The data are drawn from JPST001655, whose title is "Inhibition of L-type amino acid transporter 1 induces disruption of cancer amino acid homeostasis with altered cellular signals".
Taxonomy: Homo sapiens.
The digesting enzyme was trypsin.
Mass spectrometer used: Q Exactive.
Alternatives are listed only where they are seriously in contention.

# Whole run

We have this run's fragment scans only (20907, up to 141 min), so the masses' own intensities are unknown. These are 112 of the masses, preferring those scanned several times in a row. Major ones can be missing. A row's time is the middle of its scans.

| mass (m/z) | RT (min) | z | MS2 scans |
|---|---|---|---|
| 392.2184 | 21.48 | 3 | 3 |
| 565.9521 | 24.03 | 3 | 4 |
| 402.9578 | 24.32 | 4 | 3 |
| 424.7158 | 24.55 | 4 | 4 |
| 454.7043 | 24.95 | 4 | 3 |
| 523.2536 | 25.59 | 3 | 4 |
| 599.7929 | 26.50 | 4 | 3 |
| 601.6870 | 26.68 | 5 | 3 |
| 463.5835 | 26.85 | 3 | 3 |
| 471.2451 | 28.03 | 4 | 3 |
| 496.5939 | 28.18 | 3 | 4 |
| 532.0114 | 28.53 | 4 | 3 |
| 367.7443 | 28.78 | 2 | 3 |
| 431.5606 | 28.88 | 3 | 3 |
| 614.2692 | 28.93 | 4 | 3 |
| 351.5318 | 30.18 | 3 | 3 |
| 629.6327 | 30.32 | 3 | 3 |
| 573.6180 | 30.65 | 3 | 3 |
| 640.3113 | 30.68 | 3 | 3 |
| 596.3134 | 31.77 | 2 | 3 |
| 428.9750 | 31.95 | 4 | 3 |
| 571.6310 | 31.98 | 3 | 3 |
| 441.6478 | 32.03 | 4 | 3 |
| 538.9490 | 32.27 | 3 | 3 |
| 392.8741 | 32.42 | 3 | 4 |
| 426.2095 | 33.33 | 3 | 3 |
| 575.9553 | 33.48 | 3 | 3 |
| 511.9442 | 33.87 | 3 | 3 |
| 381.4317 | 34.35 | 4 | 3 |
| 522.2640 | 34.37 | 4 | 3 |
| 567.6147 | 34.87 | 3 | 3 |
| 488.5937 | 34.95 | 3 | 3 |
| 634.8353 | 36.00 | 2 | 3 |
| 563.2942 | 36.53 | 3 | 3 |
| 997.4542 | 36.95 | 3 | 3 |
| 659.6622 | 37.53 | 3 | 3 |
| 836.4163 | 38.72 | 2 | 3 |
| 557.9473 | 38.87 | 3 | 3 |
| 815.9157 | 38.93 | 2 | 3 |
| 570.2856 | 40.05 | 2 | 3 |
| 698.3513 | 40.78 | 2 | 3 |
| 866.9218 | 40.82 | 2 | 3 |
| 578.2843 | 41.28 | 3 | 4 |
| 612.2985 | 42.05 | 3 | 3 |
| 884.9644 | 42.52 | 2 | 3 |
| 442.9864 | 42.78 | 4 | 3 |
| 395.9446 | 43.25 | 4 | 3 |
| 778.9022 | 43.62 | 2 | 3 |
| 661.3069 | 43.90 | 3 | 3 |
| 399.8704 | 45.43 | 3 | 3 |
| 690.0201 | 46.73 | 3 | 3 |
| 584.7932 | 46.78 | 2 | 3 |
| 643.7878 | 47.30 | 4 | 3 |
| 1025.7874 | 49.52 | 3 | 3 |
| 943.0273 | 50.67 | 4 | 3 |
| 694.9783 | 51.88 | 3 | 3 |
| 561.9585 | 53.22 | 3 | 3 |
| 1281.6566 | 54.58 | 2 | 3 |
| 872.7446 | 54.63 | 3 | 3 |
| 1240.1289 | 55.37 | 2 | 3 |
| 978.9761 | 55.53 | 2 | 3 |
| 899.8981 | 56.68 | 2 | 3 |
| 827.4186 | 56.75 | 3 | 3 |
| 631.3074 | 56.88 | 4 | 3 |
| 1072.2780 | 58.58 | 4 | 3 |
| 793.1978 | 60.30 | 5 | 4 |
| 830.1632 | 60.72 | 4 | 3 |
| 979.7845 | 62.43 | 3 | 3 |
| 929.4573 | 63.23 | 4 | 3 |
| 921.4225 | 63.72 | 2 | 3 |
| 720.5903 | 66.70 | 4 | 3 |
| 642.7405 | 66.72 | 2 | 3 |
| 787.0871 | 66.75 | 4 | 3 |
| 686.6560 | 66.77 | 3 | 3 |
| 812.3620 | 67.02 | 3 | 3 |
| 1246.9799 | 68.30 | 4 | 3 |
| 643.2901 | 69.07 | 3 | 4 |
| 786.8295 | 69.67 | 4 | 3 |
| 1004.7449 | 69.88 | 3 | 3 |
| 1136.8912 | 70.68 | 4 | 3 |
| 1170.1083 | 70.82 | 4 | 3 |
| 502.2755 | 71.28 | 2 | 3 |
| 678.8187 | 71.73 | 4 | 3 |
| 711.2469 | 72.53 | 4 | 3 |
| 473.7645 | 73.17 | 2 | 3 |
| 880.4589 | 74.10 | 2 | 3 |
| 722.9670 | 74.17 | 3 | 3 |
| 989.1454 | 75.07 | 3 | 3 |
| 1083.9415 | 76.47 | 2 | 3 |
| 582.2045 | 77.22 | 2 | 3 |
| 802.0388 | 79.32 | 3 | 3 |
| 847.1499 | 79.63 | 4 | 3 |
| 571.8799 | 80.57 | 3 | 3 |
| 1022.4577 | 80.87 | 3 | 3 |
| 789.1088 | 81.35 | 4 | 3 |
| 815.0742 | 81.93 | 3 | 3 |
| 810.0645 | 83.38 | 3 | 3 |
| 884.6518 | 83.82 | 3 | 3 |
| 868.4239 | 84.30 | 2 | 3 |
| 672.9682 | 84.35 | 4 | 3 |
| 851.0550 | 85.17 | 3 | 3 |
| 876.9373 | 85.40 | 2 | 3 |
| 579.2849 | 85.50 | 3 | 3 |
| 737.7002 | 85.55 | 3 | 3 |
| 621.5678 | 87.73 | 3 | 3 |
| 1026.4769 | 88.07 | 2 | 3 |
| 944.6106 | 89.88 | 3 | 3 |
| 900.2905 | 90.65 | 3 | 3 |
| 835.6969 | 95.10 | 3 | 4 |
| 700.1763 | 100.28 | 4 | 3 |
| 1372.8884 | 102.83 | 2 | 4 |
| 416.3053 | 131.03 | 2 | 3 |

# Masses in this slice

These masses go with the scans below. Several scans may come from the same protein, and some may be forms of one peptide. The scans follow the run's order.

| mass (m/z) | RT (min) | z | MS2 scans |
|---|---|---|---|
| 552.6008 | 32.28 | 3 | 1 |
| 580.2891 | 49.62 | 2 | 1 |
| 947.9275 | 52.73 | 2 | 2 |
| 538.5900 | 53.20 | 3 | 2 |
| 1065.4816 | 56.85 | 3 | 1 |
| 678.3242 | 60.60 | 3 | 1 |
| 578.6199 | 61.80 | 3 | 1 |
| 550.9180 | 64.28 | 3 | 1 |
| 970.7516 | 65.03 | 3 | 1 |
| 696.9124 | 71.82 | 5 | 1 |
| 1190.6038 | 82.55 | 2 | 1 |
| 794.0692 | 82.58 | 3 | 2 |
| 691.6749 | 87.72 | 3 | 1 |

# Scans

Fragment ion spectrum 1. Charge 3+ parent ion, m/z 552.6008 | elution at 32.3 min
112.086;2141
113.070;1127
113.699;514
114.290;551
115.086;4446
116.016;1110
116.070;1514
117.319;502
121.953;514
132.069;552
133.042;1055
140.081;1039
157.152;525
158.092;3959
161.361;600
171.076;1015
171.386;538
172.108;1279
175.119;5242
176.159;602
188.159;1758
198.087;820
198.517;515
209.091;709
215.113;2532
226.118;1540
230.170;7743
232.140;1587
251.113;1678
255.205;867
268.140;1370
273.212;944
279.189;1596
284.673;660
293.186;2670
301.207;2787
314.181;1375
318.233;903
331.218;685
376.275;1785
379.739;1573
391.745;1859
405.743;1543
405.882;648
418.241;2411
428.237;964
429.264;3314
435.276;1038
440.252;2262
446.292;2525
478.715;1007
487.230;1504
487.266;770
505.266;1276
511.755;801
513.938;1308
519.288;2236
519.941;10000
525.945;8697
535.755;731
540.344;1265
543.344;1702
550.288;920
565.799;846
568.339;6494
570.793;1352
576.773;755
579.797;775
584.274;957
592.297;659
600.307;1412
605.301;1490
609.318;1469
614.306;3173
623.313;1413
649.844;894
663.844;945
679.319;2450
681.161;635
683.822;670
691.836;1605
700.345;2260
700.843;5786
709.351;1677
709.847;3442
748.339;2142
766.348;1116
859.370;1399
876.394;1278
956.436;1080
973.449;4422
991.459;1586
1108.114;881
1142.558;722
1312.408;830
Peptide candidates:
  [+229.1629]-AQRPQS[+79.9663]C[+57.0215]TSVGR - 0.99
Annotated peaks: 112.086 immonium R-NH3; 133.042 immonium C(cam); 158.092 y_1-NH3; 175.119 y_1; 215.113 y_2-NH3; 230.170 whole tag; 232.140 y_2; 273.212 a_1; 284.673 b_3-NH3++; 293.186 b_3++; 301.207 b_1; 314.181 y_3-NH3; 405.743 b_5++; 418.241 y_4; 429.264 b_2; 440.252 b_6-H3PO4++; 487.230 y_9-H3PO4++; 519.288 y_5; 519.941 precursor-H3PO4+++; 568.339 b_3-NH3; 570.793 b_8-H3PO4++; 614.306 b_9-H3PO4++; 663.844 b_10-H3PO4++; 679.319 y_6; 748.339 y_7-H3PO4; 876.394 y_8-H3PO4; 973.449 y_9-H3PO4

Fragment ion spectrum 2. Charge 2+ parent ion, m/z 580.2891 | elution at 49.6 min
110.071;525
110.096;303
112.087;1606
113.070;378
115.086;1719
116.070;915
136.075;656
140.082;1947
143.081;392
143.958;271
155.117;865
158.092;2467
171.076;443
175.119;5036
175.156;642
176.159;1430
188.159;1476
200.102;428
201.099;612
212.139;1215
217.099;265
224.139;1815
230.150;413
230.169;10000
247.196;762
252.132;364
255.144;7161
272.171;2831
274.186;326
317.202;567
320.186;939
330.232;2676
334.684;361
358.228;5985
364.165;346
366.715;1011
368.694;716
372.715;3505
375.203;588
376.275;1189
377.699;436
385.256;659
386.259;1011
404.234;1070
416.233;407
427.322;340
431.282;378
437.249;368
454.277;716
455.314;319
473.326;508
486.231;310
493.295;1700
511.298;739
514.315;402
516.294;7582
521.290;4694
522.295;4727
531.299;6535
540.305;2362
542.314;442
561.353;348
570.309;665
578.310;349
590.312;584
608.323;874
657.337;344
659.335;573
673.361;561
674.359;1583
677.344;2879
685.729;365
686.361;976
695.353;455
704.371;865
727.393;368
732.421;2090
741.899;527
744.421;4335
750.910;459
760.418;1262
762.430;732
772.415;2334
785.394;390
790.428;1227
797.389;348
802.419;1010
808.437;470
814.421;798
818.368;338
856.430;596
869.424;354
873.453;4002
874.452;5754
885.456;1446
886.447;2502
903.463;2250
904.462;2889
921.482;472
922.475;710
Peptide candidates:
  [+229.1629]-QYSS[+79.9663]LPR - 0.98
Annotated peaks: 112.087 immonium R-NH3; 136.075 immonium Y; 158.092 y_1-NH3; 175.119 y_1; 230.169 whole tag; 255.144 y_2-NH3; 272.171 y_2; 330.232 a_1; 358.228 b_1; 385.256 y_3; 454.277 y_4-H3PO4; 493.295 a_2; 521.290 b_2; 531.299 precursor-H3PO4++; 590.312 b_3-H2O; 608.323 b_3; 677.344 b_4-H3PO4; 704.371 y_6-H3PO4; 790.428 b_5-H3PO4

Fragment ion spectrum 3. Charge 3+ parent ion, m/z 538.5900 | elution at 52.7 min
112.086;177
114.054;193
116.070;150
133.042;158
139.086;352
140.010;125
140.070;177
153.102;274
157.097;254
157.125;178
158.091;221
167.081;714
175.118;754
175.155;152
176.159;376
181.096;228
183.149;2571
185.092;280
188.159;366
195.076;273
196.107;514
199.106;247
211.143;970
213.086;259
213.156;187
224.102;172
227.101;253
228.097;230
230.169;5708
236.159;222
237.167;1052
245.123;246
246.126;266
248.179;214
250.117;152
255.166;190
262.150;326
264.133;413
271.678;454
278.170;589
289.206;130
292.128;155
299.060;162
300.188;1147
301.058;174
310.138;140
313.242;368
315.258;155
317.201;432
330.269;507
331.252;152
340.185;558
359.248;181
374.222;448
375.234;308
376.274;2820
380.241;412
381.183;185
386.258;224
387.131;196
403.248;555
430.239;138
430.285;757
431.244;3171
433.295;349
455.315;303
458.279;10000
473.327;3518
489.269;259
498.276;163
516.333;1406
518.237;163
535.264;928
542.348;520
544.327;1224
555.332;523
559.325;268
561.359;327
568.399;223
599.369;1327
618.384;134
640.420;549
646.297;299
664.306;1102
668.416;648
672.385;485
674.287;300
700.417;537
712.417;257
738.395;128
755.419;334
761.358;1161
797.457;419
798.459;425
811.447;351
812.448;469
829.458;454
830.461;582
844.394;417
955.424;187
Peptide candidates:
  [+229.1629]-SGGLQT[+79.9663]PEC[+57.0215]LSR - 0.99
Annotated peaks: 112.086 immonium R-NH3; 133.042 immonium C(cam); 158.091 y_1-NH3; 175.118 y_1; 230.169 whole tag; 245.123 y_2-NH3; 262.150 y_2; 289.206 a_1; 317.201 b_1; 374.222 b_2; 375.234 y_3; 381.183 y_6++; 403.248 a_3; 431.244 b_3; 516.333 a_4; 518.237 y_4-NH3; 535.264 y_4; 544.327 b_4; 646.297 y_5-H2O; 664.306 y_5; 672.385 b_5; 755.419 b_6-H3PO4; 761.358 y_6; 844.394 y_7-H3PO4

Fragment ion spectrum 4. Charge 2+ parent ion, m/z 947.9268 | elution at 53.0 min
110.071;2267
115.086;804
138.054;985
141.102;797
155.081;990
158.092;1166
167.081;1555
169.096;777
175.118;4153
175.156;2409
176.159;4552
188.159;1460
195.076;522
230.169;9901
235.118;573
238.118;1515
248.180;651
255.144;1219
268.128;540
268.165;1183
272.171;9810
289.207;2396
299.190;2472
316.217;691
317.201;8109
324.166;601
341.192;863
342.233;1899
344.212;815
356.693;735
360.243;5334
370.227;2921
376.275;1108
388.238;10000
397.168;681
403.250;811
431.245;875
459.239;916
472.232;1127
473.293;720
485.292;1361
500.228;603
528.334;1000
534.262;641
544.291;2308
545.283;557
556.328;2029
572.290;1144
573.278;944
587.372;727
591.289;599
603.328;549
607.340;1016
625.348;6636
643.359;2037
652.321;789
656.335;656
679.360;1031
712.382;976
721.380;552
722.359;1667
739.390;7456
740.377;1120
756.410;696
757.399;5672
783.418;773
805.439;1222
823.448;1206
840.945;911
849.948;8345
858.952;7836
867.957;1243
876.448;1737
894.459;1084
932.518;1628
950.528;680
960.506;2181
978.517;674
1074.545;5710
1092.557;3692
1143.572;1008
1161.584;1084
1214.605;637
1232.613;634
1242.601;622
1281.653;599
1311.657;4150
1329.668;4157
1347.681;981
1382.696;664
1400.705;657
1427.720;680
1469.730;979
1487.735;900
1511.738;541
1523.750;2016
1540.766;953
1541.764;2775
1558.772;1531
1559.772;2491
Peptide candidates:
  [+229.1629]-SAPASPT[+79.9663]HPGLMS[+79.9663]PR - 0.50
  [+229.1629]-SAPAS[+79.9663]PTHPGLMS[+79.9663]PR - 0.45
The fragments leave the site open.
Annotated peaks (first sequence): 110.071 immonium H; 158.092 y_1-NH3; 175.118 y_1; 230.169 whole tag; 255.144 y_2-NH3; 268.165 internal PGL; 272.171 y_2; 289.207 a_1; 317.201 b_1; 341.192 y_3-H3PO4; 360.243 a_2; 370.227 b_2-H2O; 388.238 b_2; 472.232 y_4-H3PO4; 485.292 b_3; 528.334 a_4; 556.328 b_4; 625.348 b_5-H2O; 643.359 b_5; 739.390 y_7-H3PO4; 823.448 b_7-H3PO4; 876.448 y_8-H3PO4; 960.506 b_8-H3PO4

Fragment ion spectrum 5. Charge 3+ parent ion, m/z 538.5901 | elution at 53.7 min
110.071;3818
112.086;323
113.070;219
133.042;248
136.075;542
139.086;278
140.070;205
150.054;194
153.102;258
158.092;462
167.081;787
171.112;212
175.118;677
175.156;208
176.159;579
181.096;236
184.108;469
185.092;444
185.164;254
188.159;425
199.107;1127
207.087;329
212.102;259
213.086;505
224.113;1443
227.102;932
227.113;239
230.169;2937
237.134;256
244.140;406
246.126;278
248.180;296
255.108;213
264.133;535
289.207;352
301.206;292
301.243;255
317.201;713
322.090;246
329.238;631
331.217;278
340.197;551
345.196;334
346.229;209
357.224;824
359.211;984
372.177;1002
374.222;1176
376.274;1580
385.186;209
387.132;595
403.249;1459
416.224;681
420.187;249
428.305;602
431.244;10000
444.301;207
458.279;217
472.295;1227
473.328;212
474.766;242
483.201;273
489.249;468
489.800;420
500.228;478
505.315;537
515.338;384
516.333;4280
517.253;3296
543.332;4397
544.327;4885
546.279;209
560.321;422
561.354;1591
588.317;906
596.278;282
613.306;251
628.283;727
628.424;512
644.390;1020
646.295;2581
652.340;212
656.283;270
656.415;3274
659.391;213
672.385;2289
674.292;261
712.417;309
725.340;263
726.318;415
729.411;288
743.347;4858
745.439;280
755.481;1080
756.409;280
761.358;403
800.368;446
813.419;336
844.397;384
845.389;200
Same precursor as scan 3. A modification may sit on another residue here, which would move the fragments between the two sites. Shared peaks include scan 3's b_1, b_2, b_3, b_4, b_5 and y_1.
Peptide candidates:
  [+229.1629]-SGGLQTPEC[+57.0215]LS[+79.9663]R - 0.99
Annotated peaks: 112.086 immonium R-NH3; 133.042 immonium C(cam); 158.092 y_1-NH3; 175.118 y_1; 230.169 whole tag; 244.140 y_2-H3PO4; 289.207 a_1; 317.201 b_1; 346.229 a_2; 357.224 y_3-H3PO4; 372.177 y_6-H3PO4++; 374.222 b_2; 387.132 internal PEC[+57.0215]; 403.249 a_3; 431.244 b_3; 516.333 a_4; 517.253 y_4-H3PO4; 544.327 b_4; 644.390 a_5; 646.295 y_5-H3PO4; 672.385 b_5; 743.347 y_6-H3PO4; 756.409 b_6-NH3; 844.397 y_7-H3PO4

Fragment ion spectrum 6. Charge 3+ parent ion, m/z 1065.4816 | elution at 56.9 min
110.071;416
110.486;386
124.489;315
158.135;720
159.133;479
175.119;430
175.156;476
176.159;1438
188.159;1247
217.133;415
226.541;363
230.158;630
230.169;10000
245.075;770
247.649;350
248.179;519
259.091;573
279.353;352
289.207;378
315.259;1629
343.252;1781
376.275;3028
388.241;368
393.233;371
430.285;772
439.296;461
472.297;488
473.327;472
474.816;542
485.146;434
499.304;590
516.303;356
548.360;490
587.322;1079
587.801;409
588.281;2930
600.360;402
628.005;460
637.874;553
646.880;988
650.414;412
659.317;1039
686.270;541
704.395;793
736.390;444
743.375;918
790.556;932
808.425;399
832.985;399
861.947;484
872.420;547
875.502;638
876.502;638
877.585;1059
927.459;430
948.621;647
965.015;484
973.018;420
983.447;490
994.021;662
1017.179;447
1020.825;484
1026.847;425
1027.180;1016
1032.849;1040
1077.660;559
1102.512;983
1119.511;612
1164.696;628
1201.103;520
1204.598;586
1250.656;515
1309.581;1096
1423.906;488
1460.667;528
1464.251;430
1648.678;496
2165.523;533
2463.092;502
Peptide candidates:
  [+229.1629]-LSS[+79.9663]EDEEEDEAEDDQSEASGK[+229.1629]K[+229.1629] - 0.98
Annotated peaks: 230.169 whole tag; 315.259 a_1; 343.252 b_1; 376.275 y_1; 430.285 b_2; 439.296 y_4++; 474.816 y_5++; 499.304 b_3-H3PO4; 637.874 y_8-H2O++; 646.880 y_8++; 704.395 y_9++; 743.375 b_5-H3PO4; 790.556 y_3; 861.947 y_12++; 872.420 b_6-H3PO4; 877.585 y_4; 948.621 y_5; 1077.660 y_6; 1164.696 y_7

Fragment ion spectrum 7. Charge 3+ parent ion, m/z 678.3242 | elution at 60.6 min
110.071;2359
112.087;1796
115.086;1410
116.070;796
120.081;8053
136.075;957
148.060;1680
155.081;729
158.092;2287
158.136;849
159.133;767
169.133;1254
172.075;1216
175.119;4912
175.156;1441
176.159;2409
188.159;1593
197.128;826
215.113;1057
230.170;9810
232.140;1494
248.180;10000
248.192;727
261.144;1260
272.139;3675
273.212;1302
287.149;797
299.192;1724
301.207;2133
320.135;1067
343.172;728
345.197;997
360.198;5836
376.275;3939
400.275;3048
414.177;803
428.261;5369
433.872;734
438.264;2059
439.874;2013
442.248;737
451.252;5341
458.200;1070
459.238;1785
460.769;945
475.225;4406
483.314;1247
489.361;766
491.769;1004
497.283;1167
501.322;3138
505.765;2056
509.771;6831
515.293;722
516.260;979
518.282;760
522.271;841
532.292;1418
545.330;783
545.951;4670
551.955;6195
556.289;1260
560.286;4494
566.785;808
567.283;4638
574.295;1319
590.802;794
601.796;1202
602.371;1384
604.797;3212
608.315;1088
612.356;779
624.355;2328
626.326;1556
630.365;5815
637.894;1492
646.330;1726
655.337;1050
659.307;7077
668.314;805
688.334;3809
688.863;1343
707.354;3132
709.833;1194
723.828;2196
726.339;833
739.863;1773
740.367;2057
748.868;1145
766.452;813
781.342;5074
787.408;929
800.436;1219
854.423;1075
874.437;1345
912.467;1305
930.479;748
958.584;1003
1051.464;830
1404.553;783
Peptide candidates: unknown

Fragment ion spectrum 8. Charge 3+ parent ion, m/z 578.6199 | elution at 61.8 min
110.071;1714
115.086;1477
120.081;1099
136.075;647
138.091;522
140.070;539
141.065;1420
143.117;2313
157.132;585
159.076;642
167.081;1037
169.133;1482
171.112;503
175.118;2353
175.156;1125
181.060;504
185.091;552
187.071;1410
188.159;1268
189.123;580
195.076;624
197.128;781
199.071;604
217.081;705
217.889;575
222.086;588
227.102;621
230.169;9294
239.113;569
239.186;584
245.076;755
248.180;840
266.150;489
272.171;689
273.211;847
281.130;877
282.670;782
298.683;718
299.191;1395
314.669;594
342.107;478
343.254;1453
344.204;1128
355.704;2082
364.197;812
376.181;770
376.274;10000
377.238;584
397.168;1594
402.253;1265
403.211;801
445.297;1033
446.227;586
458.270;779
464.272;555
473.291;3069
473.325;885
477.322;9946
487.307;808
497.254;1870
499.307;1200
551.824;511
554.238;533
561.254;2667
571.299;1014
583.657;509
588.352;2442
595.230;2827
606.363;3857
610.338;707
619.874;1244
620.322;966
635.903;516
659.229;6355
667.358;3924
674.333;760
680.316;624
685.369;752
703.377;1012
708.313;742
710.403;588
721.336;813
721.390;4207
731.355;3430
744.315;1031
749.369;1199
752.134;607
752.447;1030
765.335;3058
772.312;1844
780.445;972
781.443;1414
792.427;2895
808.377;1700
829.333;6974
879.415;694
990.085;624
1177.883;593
Peptide candidates:
  [+229.1629]-S[+79.9663]M[+15.9949]DLGIADETK[+229.1629] - 0.99
Annotated peaks: 230.169 whole tag; 376.274 y_1; 397.168 b_1; 446.227 b_2-H3PO4; 477.322 y_2; 561.254 b_3-H3PO4; 588.352 y_3-H2O; 595.230 b_3-CH4SO; 606.363 y_3; 659.229 b_3; 674.333 b_4-H3PO4; 703.377 y_4-H2O; 708.313 b_4-CH4SO; 721.390 y_4; 731.355 b_5-H3PO4; 744.315 a_4; 765.335 b_5-CH4SO; 772.312 b_4; 792.427 y_5; 829.333 b_5

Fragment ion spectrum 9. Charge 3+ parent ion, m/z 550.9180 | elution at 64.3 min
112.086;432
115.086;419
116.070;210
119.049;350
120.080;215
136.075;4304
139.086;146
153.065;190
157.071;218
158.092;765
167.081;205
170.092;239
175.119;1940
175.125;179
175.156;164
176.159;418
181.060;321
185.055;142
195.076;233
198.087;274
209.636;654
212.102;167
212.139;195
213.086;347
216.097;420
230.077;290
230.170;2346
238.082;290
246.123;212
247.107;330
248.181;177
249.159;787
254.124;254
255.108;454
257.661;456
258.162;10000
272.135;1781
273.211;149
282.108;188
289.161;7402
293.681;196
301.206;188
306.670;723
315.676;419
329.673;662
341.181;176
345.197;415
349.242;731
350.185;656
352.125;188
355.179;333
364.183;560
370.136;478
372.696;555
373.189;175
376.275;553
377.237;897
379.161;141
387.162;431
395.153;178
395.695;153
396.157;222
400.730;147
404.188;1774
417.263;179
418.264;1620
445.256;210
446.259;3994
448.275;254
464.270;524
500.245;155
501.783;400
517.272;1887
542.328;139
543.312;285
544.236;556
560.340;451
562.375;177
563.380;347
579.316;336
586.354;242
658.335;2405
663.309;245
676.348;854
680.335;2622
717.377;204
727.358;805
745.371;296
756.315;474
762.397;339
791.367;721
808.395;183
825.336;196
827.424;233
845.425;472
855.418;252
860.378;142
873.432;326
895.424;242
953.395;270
Peptide candidates:
  [+229.1629]-FS[+79.9663]PDSQYIDNR - 0.99
Annotated peaks: 112.086 immonium R-NH3; 120.080 immonium F; 136.075 immonium Y; 158.092 y_1-NH3; 175.119 y_1; 198.087 internal SQ-H2O; 213.086 internal PD; 216.097 internal SQ; 230.077 internal DN; 230.170 whole tag; 272.135 y_2-NH3; 289.161 y_2; 349.242 a_1; 377.237 b_1; 379.161 internal SQY; 387.162 y_3-NH3; 395.695 y_6-H2O++; 404.188 y_3; 446.259 b_2-H3PO4; 500.245 y_4-NH3; 517.272 y_4; 543.312 b_3-H3PO4; 544.236 b_2; 658.335 b_4-H3PO4; 663.309 y_5-NH3; 680.335 y_5; 745.371 b_5-H3PO4; 756.315 b_4; 791.367 y_6-NH3; 808.395 y_6; 825.336 b_5-H2O; 873.432 b_6-H3PO4; 895.424 y_7; 953.395 b_6-H2O

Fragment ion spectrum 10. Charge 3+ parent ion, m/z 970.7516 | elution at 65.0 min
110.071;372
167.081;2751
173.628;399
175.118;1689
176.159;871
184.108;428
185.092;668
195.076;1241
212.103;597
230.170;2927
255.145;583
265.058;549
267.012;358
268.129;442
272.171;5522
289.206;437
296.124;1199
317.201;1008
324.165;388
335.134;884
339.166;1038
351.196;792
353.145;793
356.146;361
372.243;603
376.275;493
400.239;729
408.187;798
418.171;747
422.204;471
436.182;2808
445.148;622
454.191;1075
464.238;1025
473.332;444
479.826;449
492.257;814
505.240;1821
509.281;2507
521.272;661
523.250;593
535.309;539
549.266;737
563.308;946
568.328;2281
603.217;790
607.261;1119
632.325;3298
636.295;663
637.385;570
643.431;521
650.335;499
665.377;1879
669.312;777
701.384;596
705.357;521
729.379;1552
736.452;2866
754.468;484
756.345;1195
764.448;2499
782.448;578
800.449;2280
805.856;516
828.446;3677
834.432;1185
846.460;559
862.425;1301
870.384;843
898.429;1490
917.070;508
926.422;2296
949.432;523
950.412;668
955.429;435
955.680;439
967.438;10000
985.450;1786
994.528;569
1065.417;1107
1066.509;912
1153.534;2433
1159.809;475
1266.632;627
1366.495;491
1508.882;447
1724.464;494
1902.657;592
Peptide candidates:
  [+229.1629]-SM[+15.9949]VS[+79.9663]PVPS[+79.9663]PTGTISVPNSC[+57.0215]PAS[+79.9663]PR - 0.60
  [+229.1629]-SM[+15.9949]VS[+79.9663]PVPSPTGT[+79.9663]ISVPNSC[+57.0215]PAS[+79.9663]PR - 0.15
  [+229.1629]-SM[+15.9949]VS[+79.9663]PVPSPT[+79.9663]GTISVPNSC[+57.0215]PAS[+79.9663]PR - 0.10
  [+229.1629]-SM[+15.9949]VSPVPS[+79.9663]PTGT[+79.9663]ISVPNSC[+57.0215]PAS[+79.9663]PR - 0.05
The fragments leave the site open.
Annotated peaks (first sequence): 175.118 y_1; 184.108 internal PN-CO; 212.103 internal PN; 230.170 whole tag; 255.145 y_2-NH3; 265.058 internal S[+79.9663]P; 272.171 y_2; 289.206 a_1; 317.201 b_1; 400.239 b_2-CH4SO; 464.238 b_2; 509.281 y_5-H3PO4; 535.309 a_3; 563.308 b_3; 607.261 y_5; 632.325 b_4-H3PO4; 669.312 y_6-H3PO4; 729.379 b_5-H3PO4; 756.345 y_7-H3PO4; 828.446 b_6-H3PO4; 862.425 b_6-CH4SO; 870.384 y_8-H3PO4; 898.429 a_6; 926.422 b_6; 967.438 y_9-H3PO4; 1065.417 y_9; 1066.509 y_10-H3PO4; 1153.534 y_11-H3PO4; 1266.632 y_12-H3PO4

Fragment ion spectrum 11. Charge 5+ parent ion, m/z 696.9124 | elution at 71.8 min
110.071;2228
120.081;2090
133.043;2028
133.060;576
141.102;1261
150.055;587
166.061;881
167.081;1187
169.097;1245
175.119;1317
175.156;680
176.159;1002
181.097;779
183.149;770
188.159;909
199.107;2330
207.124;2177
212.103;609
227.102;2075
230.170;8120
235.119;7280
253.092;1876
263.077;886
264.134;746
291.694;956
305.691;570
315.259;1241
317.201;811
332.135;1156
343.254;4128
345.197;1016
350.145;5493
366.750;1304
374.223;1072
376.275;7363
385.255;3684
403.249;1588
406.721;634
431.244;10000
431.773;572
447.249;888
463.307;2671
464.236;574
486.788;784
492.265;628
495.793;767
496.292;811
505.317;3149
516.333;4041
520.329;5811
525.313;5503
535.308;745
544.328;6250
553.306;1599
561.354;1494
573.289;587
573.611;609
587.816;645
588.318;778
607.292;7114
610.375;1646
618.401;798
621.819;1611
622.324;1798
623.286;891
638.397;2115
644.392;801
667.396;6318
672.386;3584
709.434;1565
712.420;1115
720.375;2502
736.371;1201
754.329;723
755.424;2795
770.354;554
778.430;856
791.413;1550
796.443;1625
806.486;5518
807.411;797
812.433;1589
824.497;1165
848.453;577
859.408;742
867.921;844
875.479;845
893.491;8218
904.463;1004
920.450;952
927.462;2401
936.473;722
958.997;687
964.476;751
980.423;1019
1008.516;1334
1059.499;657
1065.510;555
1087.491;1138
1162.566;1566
Compared with scan 5, the neutral mass is about 1866.78 Da heavier. The peaks in common include scan 5's b_1, b_2, b_3, b_4 and b_5.
Peptide candidates:
  [+229.1629]-SGGLQT[+79.9663]PEC[+57.0215]LS[+79.9663]REGS[+79.9663]PIPHDPEFGSK[+229.1629] - 0.95
Annotated peaks: 110.071 immonium H; 120.081 immonium F; 133.043 immonium C(cam); 230.170 whole tag; 317.201 b_1; 350.145 internal PHD; 374.223 b_2; 376.275 y_1; 403.249 a_3; 431.244 b_3; 447.249 y_6++; 463.307 y_2; 516.333 a_4; 520.329 y_3; 544.328 b_4; 573.289 y_8++; 621.819 y_9++; 622.324 y_9++ iso1; 644.392 a_5; 667.396 y_4; 672.386 b_5; 755.424 b_6-H3PO4; 778.430 y_5-H2O; 796.443 y_5; 875.479 y_6-H2O; 893.491 y_6; 1008.516 y_7

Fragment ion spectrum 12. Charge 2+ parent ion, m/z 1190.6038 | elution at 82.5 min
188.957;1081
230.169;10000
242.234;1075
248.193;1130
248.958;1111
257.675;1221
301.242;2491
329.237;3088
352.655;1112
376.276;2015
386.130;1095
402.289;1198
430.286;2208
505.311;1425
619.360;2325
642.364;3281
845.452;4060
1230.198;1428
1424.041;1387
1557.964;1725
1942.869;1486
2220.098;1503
Peptide candidates:
  [+229.1629]-VTPDIEES[+79.9663]LLEPENEK[+229.1629] - 0.90
Annotated peaks: 230.169 whole tag; 301.242 a_1; 329.237 b_1; 376.276 y_1; 402.289 a_2; 430.286 b_2; 505.311 y_2; 619.360 y_3; 642.364 b_4; 845.452 y_5

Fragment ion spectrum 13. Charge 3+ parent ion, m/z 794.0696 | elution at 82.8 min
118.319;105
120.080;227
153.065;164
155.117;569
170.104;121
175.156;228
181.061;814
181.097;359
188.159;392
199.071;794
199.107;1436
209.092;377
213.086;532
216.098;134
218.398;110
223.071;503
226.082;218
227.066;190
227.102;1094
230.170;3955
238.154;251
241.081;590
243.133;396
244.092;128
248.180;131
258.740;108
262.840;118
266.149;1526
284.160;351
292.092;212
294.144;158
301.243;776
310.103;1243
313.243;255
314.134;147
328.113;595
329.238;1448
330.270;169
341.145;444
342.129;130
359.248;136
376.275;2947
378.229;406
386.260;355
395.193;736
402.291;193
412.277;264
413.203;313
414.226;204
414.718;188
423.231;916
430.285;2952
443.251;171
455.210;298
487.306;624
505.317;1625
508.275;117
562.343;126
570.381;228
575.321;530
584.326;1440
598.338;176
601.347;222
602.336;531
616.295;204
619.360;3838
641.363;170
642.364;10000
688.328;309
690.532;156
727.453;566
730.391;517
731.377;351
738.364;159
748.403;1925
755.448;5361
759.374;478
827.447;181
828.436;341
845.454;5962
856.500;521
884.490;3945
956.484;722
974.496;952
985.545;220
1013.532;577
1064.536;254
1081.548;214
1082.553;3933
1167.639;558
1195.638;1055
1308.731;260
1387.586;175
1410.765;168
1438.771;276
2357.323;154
Same neutral mass as scan 12, in a different charge state and at about the same time. Shared peaks include scan 12's b_1, b_2, b_4, y_1, y_2, y_3 and y_5.
Peptide candidates:
  [+229.1629]-VTPDIEES[+79.9663]LLEPENEK[+229.1629] - 0.99
Annotated peaks: 181.097 internal TP-H2O; 199.107 internal TP; 209.092 internal EP-H2O; 213.086 internal PD; 216.098 internal EN-CO; 226.082 internal EN-H2O; 227.102 internal EP; 230.170 whole tag; 243.133 internal IE; 244.092 internal EN; 301.243 a_1; 314.134 internal TPD; 329.238 b_1; 341.145 internal PEN; 359.248 y_1-NH3; 376.275 y_1; 402.291 a_2; 412.277 b_2-H2O; 414.226 y_5-H2O++; 414.718 y_5-NH3++; 423.231 y_5++; 430.285 b_2; 455.210 internal PDIE; 487.306 y_2-H2O; 505.317 y_2; 601.347 y_3-H2O; 602.336 y_3-NH3; 619.360 y_3; 642.364 b_4; 727.453 a_5; 730.391 y_4-H2O; 731.377 y_4-NH3; 748.403 y_4; 755.448 b_5; 827.447 y_5-H2O; 828.436 y_5-NH3; 845.454 y_5; 856.500 a_6; 884.490 b_6; 956.484 y_6-H2O; 974.496 y_6; 985.545 a_7; 1013.532 b_7; 1082.553 b_8-H3PO4; 1195.638 b_9-H3PO4; 1308.731 b_10-H3PO4

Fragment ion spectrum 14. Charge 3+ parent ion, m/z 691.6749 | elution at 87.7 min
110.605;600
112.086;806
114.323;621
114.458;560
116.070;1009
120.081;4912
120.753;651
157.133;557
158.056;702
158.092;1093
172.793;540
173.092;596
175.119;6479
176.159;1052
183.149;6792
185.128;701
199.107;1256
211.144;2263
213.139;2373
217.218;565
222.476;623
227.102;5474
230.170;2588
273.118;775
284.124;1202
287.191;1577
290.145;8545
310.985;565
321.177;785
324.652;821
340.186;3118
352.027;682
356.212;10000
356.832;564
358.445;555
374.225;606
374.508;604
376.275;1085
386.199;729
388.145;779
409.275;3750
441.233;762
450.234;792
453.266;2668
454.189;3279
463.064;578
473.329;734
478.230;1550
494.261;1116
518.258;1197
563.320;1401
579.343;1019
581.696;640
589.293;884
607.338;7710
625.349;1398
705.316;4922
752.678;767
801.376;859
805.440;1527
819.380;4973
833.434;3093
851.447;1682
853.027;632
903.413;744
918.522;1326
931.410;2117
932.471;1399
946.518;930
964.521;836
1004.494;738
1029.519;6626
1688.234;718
Peptide candidates:
  [+229.1629]-GS[+79.9663]PPGPELPIETALDDR - 0.99
Annotated peaks: 112.086 immonium R-NH3; 157.133 internal AL-CO; 158.092 y_1-NH3; 173.092 internal TA; 175.119 y_1; 183.149 internal LP-CO; 185.128 internal AL; 199.107 internal PE-CO; 211.144 internal LP; 227.102 internal PE; 230.170 whole tag; 273.118 y_2-NH3; 284.124 internal GPE; 287.191 b_1; 290.145 y_2; 340.186 internal PEL; 356.212 b_2-H3PO4; 388.145 y_3-NH3; 441.233 internal PIET; 453.266 b_3-H3PO4; 454.189 b_2; 478.230 internal PPGPE; 494.261 internal PGPEL; 518.258 y_4; 589.293 y_5; 607.338 b_5-H3PO4; 705.316 b_5; 801.376 y_7-H2O; 819.380 y_7; 833.434 b_7-H3PO4; 903.413 a_7; 931.410 b_7; 932.471 y_8; 946.518 b_8-H3PO4; 1029.519 y_9

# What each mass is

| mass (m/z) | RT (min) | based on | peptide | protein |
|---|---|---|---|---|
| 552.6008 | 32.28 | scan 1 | [+229.1629]-AQRPQS[+79.9663]C[+57.0215]TSVGR | GTSE1 |
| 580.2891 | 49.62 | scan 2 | [+229.1629]-QYSS[+79.9663]LPR | PARD3 |
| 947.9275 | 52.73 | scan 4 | [+229.1629]-SAPASPT[+79.9663]HPGLMS[+79.9663]PR (site uncertain) | FOXK1 |
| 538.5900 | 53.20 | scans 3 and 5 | [+229.1629]-SGGLQT[+79.9663]PEC[+57.0215]LSR | FOXK1 |
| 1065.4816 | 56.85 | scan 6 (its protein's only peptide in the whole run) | [+229.1629]-LSS[+79.9663]EDEEEDEAEDDQSEASGK[+229.1629]K[+229.1629] | NGDN (rests on one peptide) |
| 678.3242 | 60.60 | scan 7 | unknown | - |
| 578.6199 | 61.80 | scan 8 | [+229.1629]-S[+79.9663]M[+15.9949]DLGIADETK[+229.1629] | PARD3 |
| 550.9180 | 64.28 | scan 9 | [+229.1629]-FS[+79.9663]PDSQYIDNR | PARD3 |
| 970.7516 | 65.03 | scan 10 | [+229.1629]-SM[+15.9949]VS[+79.9663]PVPS[+79.9663]PTGTISVPNSC[+57.0215]PAS[+79.9663]PR (site uncertain) | FOXK1 |
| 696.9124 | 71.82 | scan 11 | [+229.1629]-SGGLQT[+79.9663]PEC[+57.0215]LS[+79.9663]REGS[+79.9663]PIPHDPEFGSK[+229.1629] | FOXK1 |
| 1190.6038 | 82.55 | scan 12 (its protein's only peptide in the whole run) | [+229.1629]-VTPDIEES[+79.9663]LLEPENEK[+229.1629] | SAFB2 (rests on one peptide) |
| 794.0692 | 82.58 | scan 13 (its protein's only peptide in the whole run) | [+229.1629]-VTPDIEES[+79.9663]LLEPENEK[+229.1629] | SAFB2 (rests on one peptide) |
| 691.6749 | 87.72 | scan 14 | [+229.1629]-GS[+79.9663]PPGPELPIETALDDR | PARD3 |

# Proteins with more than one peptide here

- Scans 2, 8, 9 and 14: 4 peptides of Partitioning defective 3 homolog (PARD3, Q8TEW0). These scans cover residues 382-392, 694-710, 852-862 and 1220-1226 of its 1356 residues.
- Scans 3, 4, 5, 10 and 11: 4 peptides of Forkhead box protein K1 (FOXK1, P85037). These scans cover residues 236-259 and 416-456 of its 733 residues.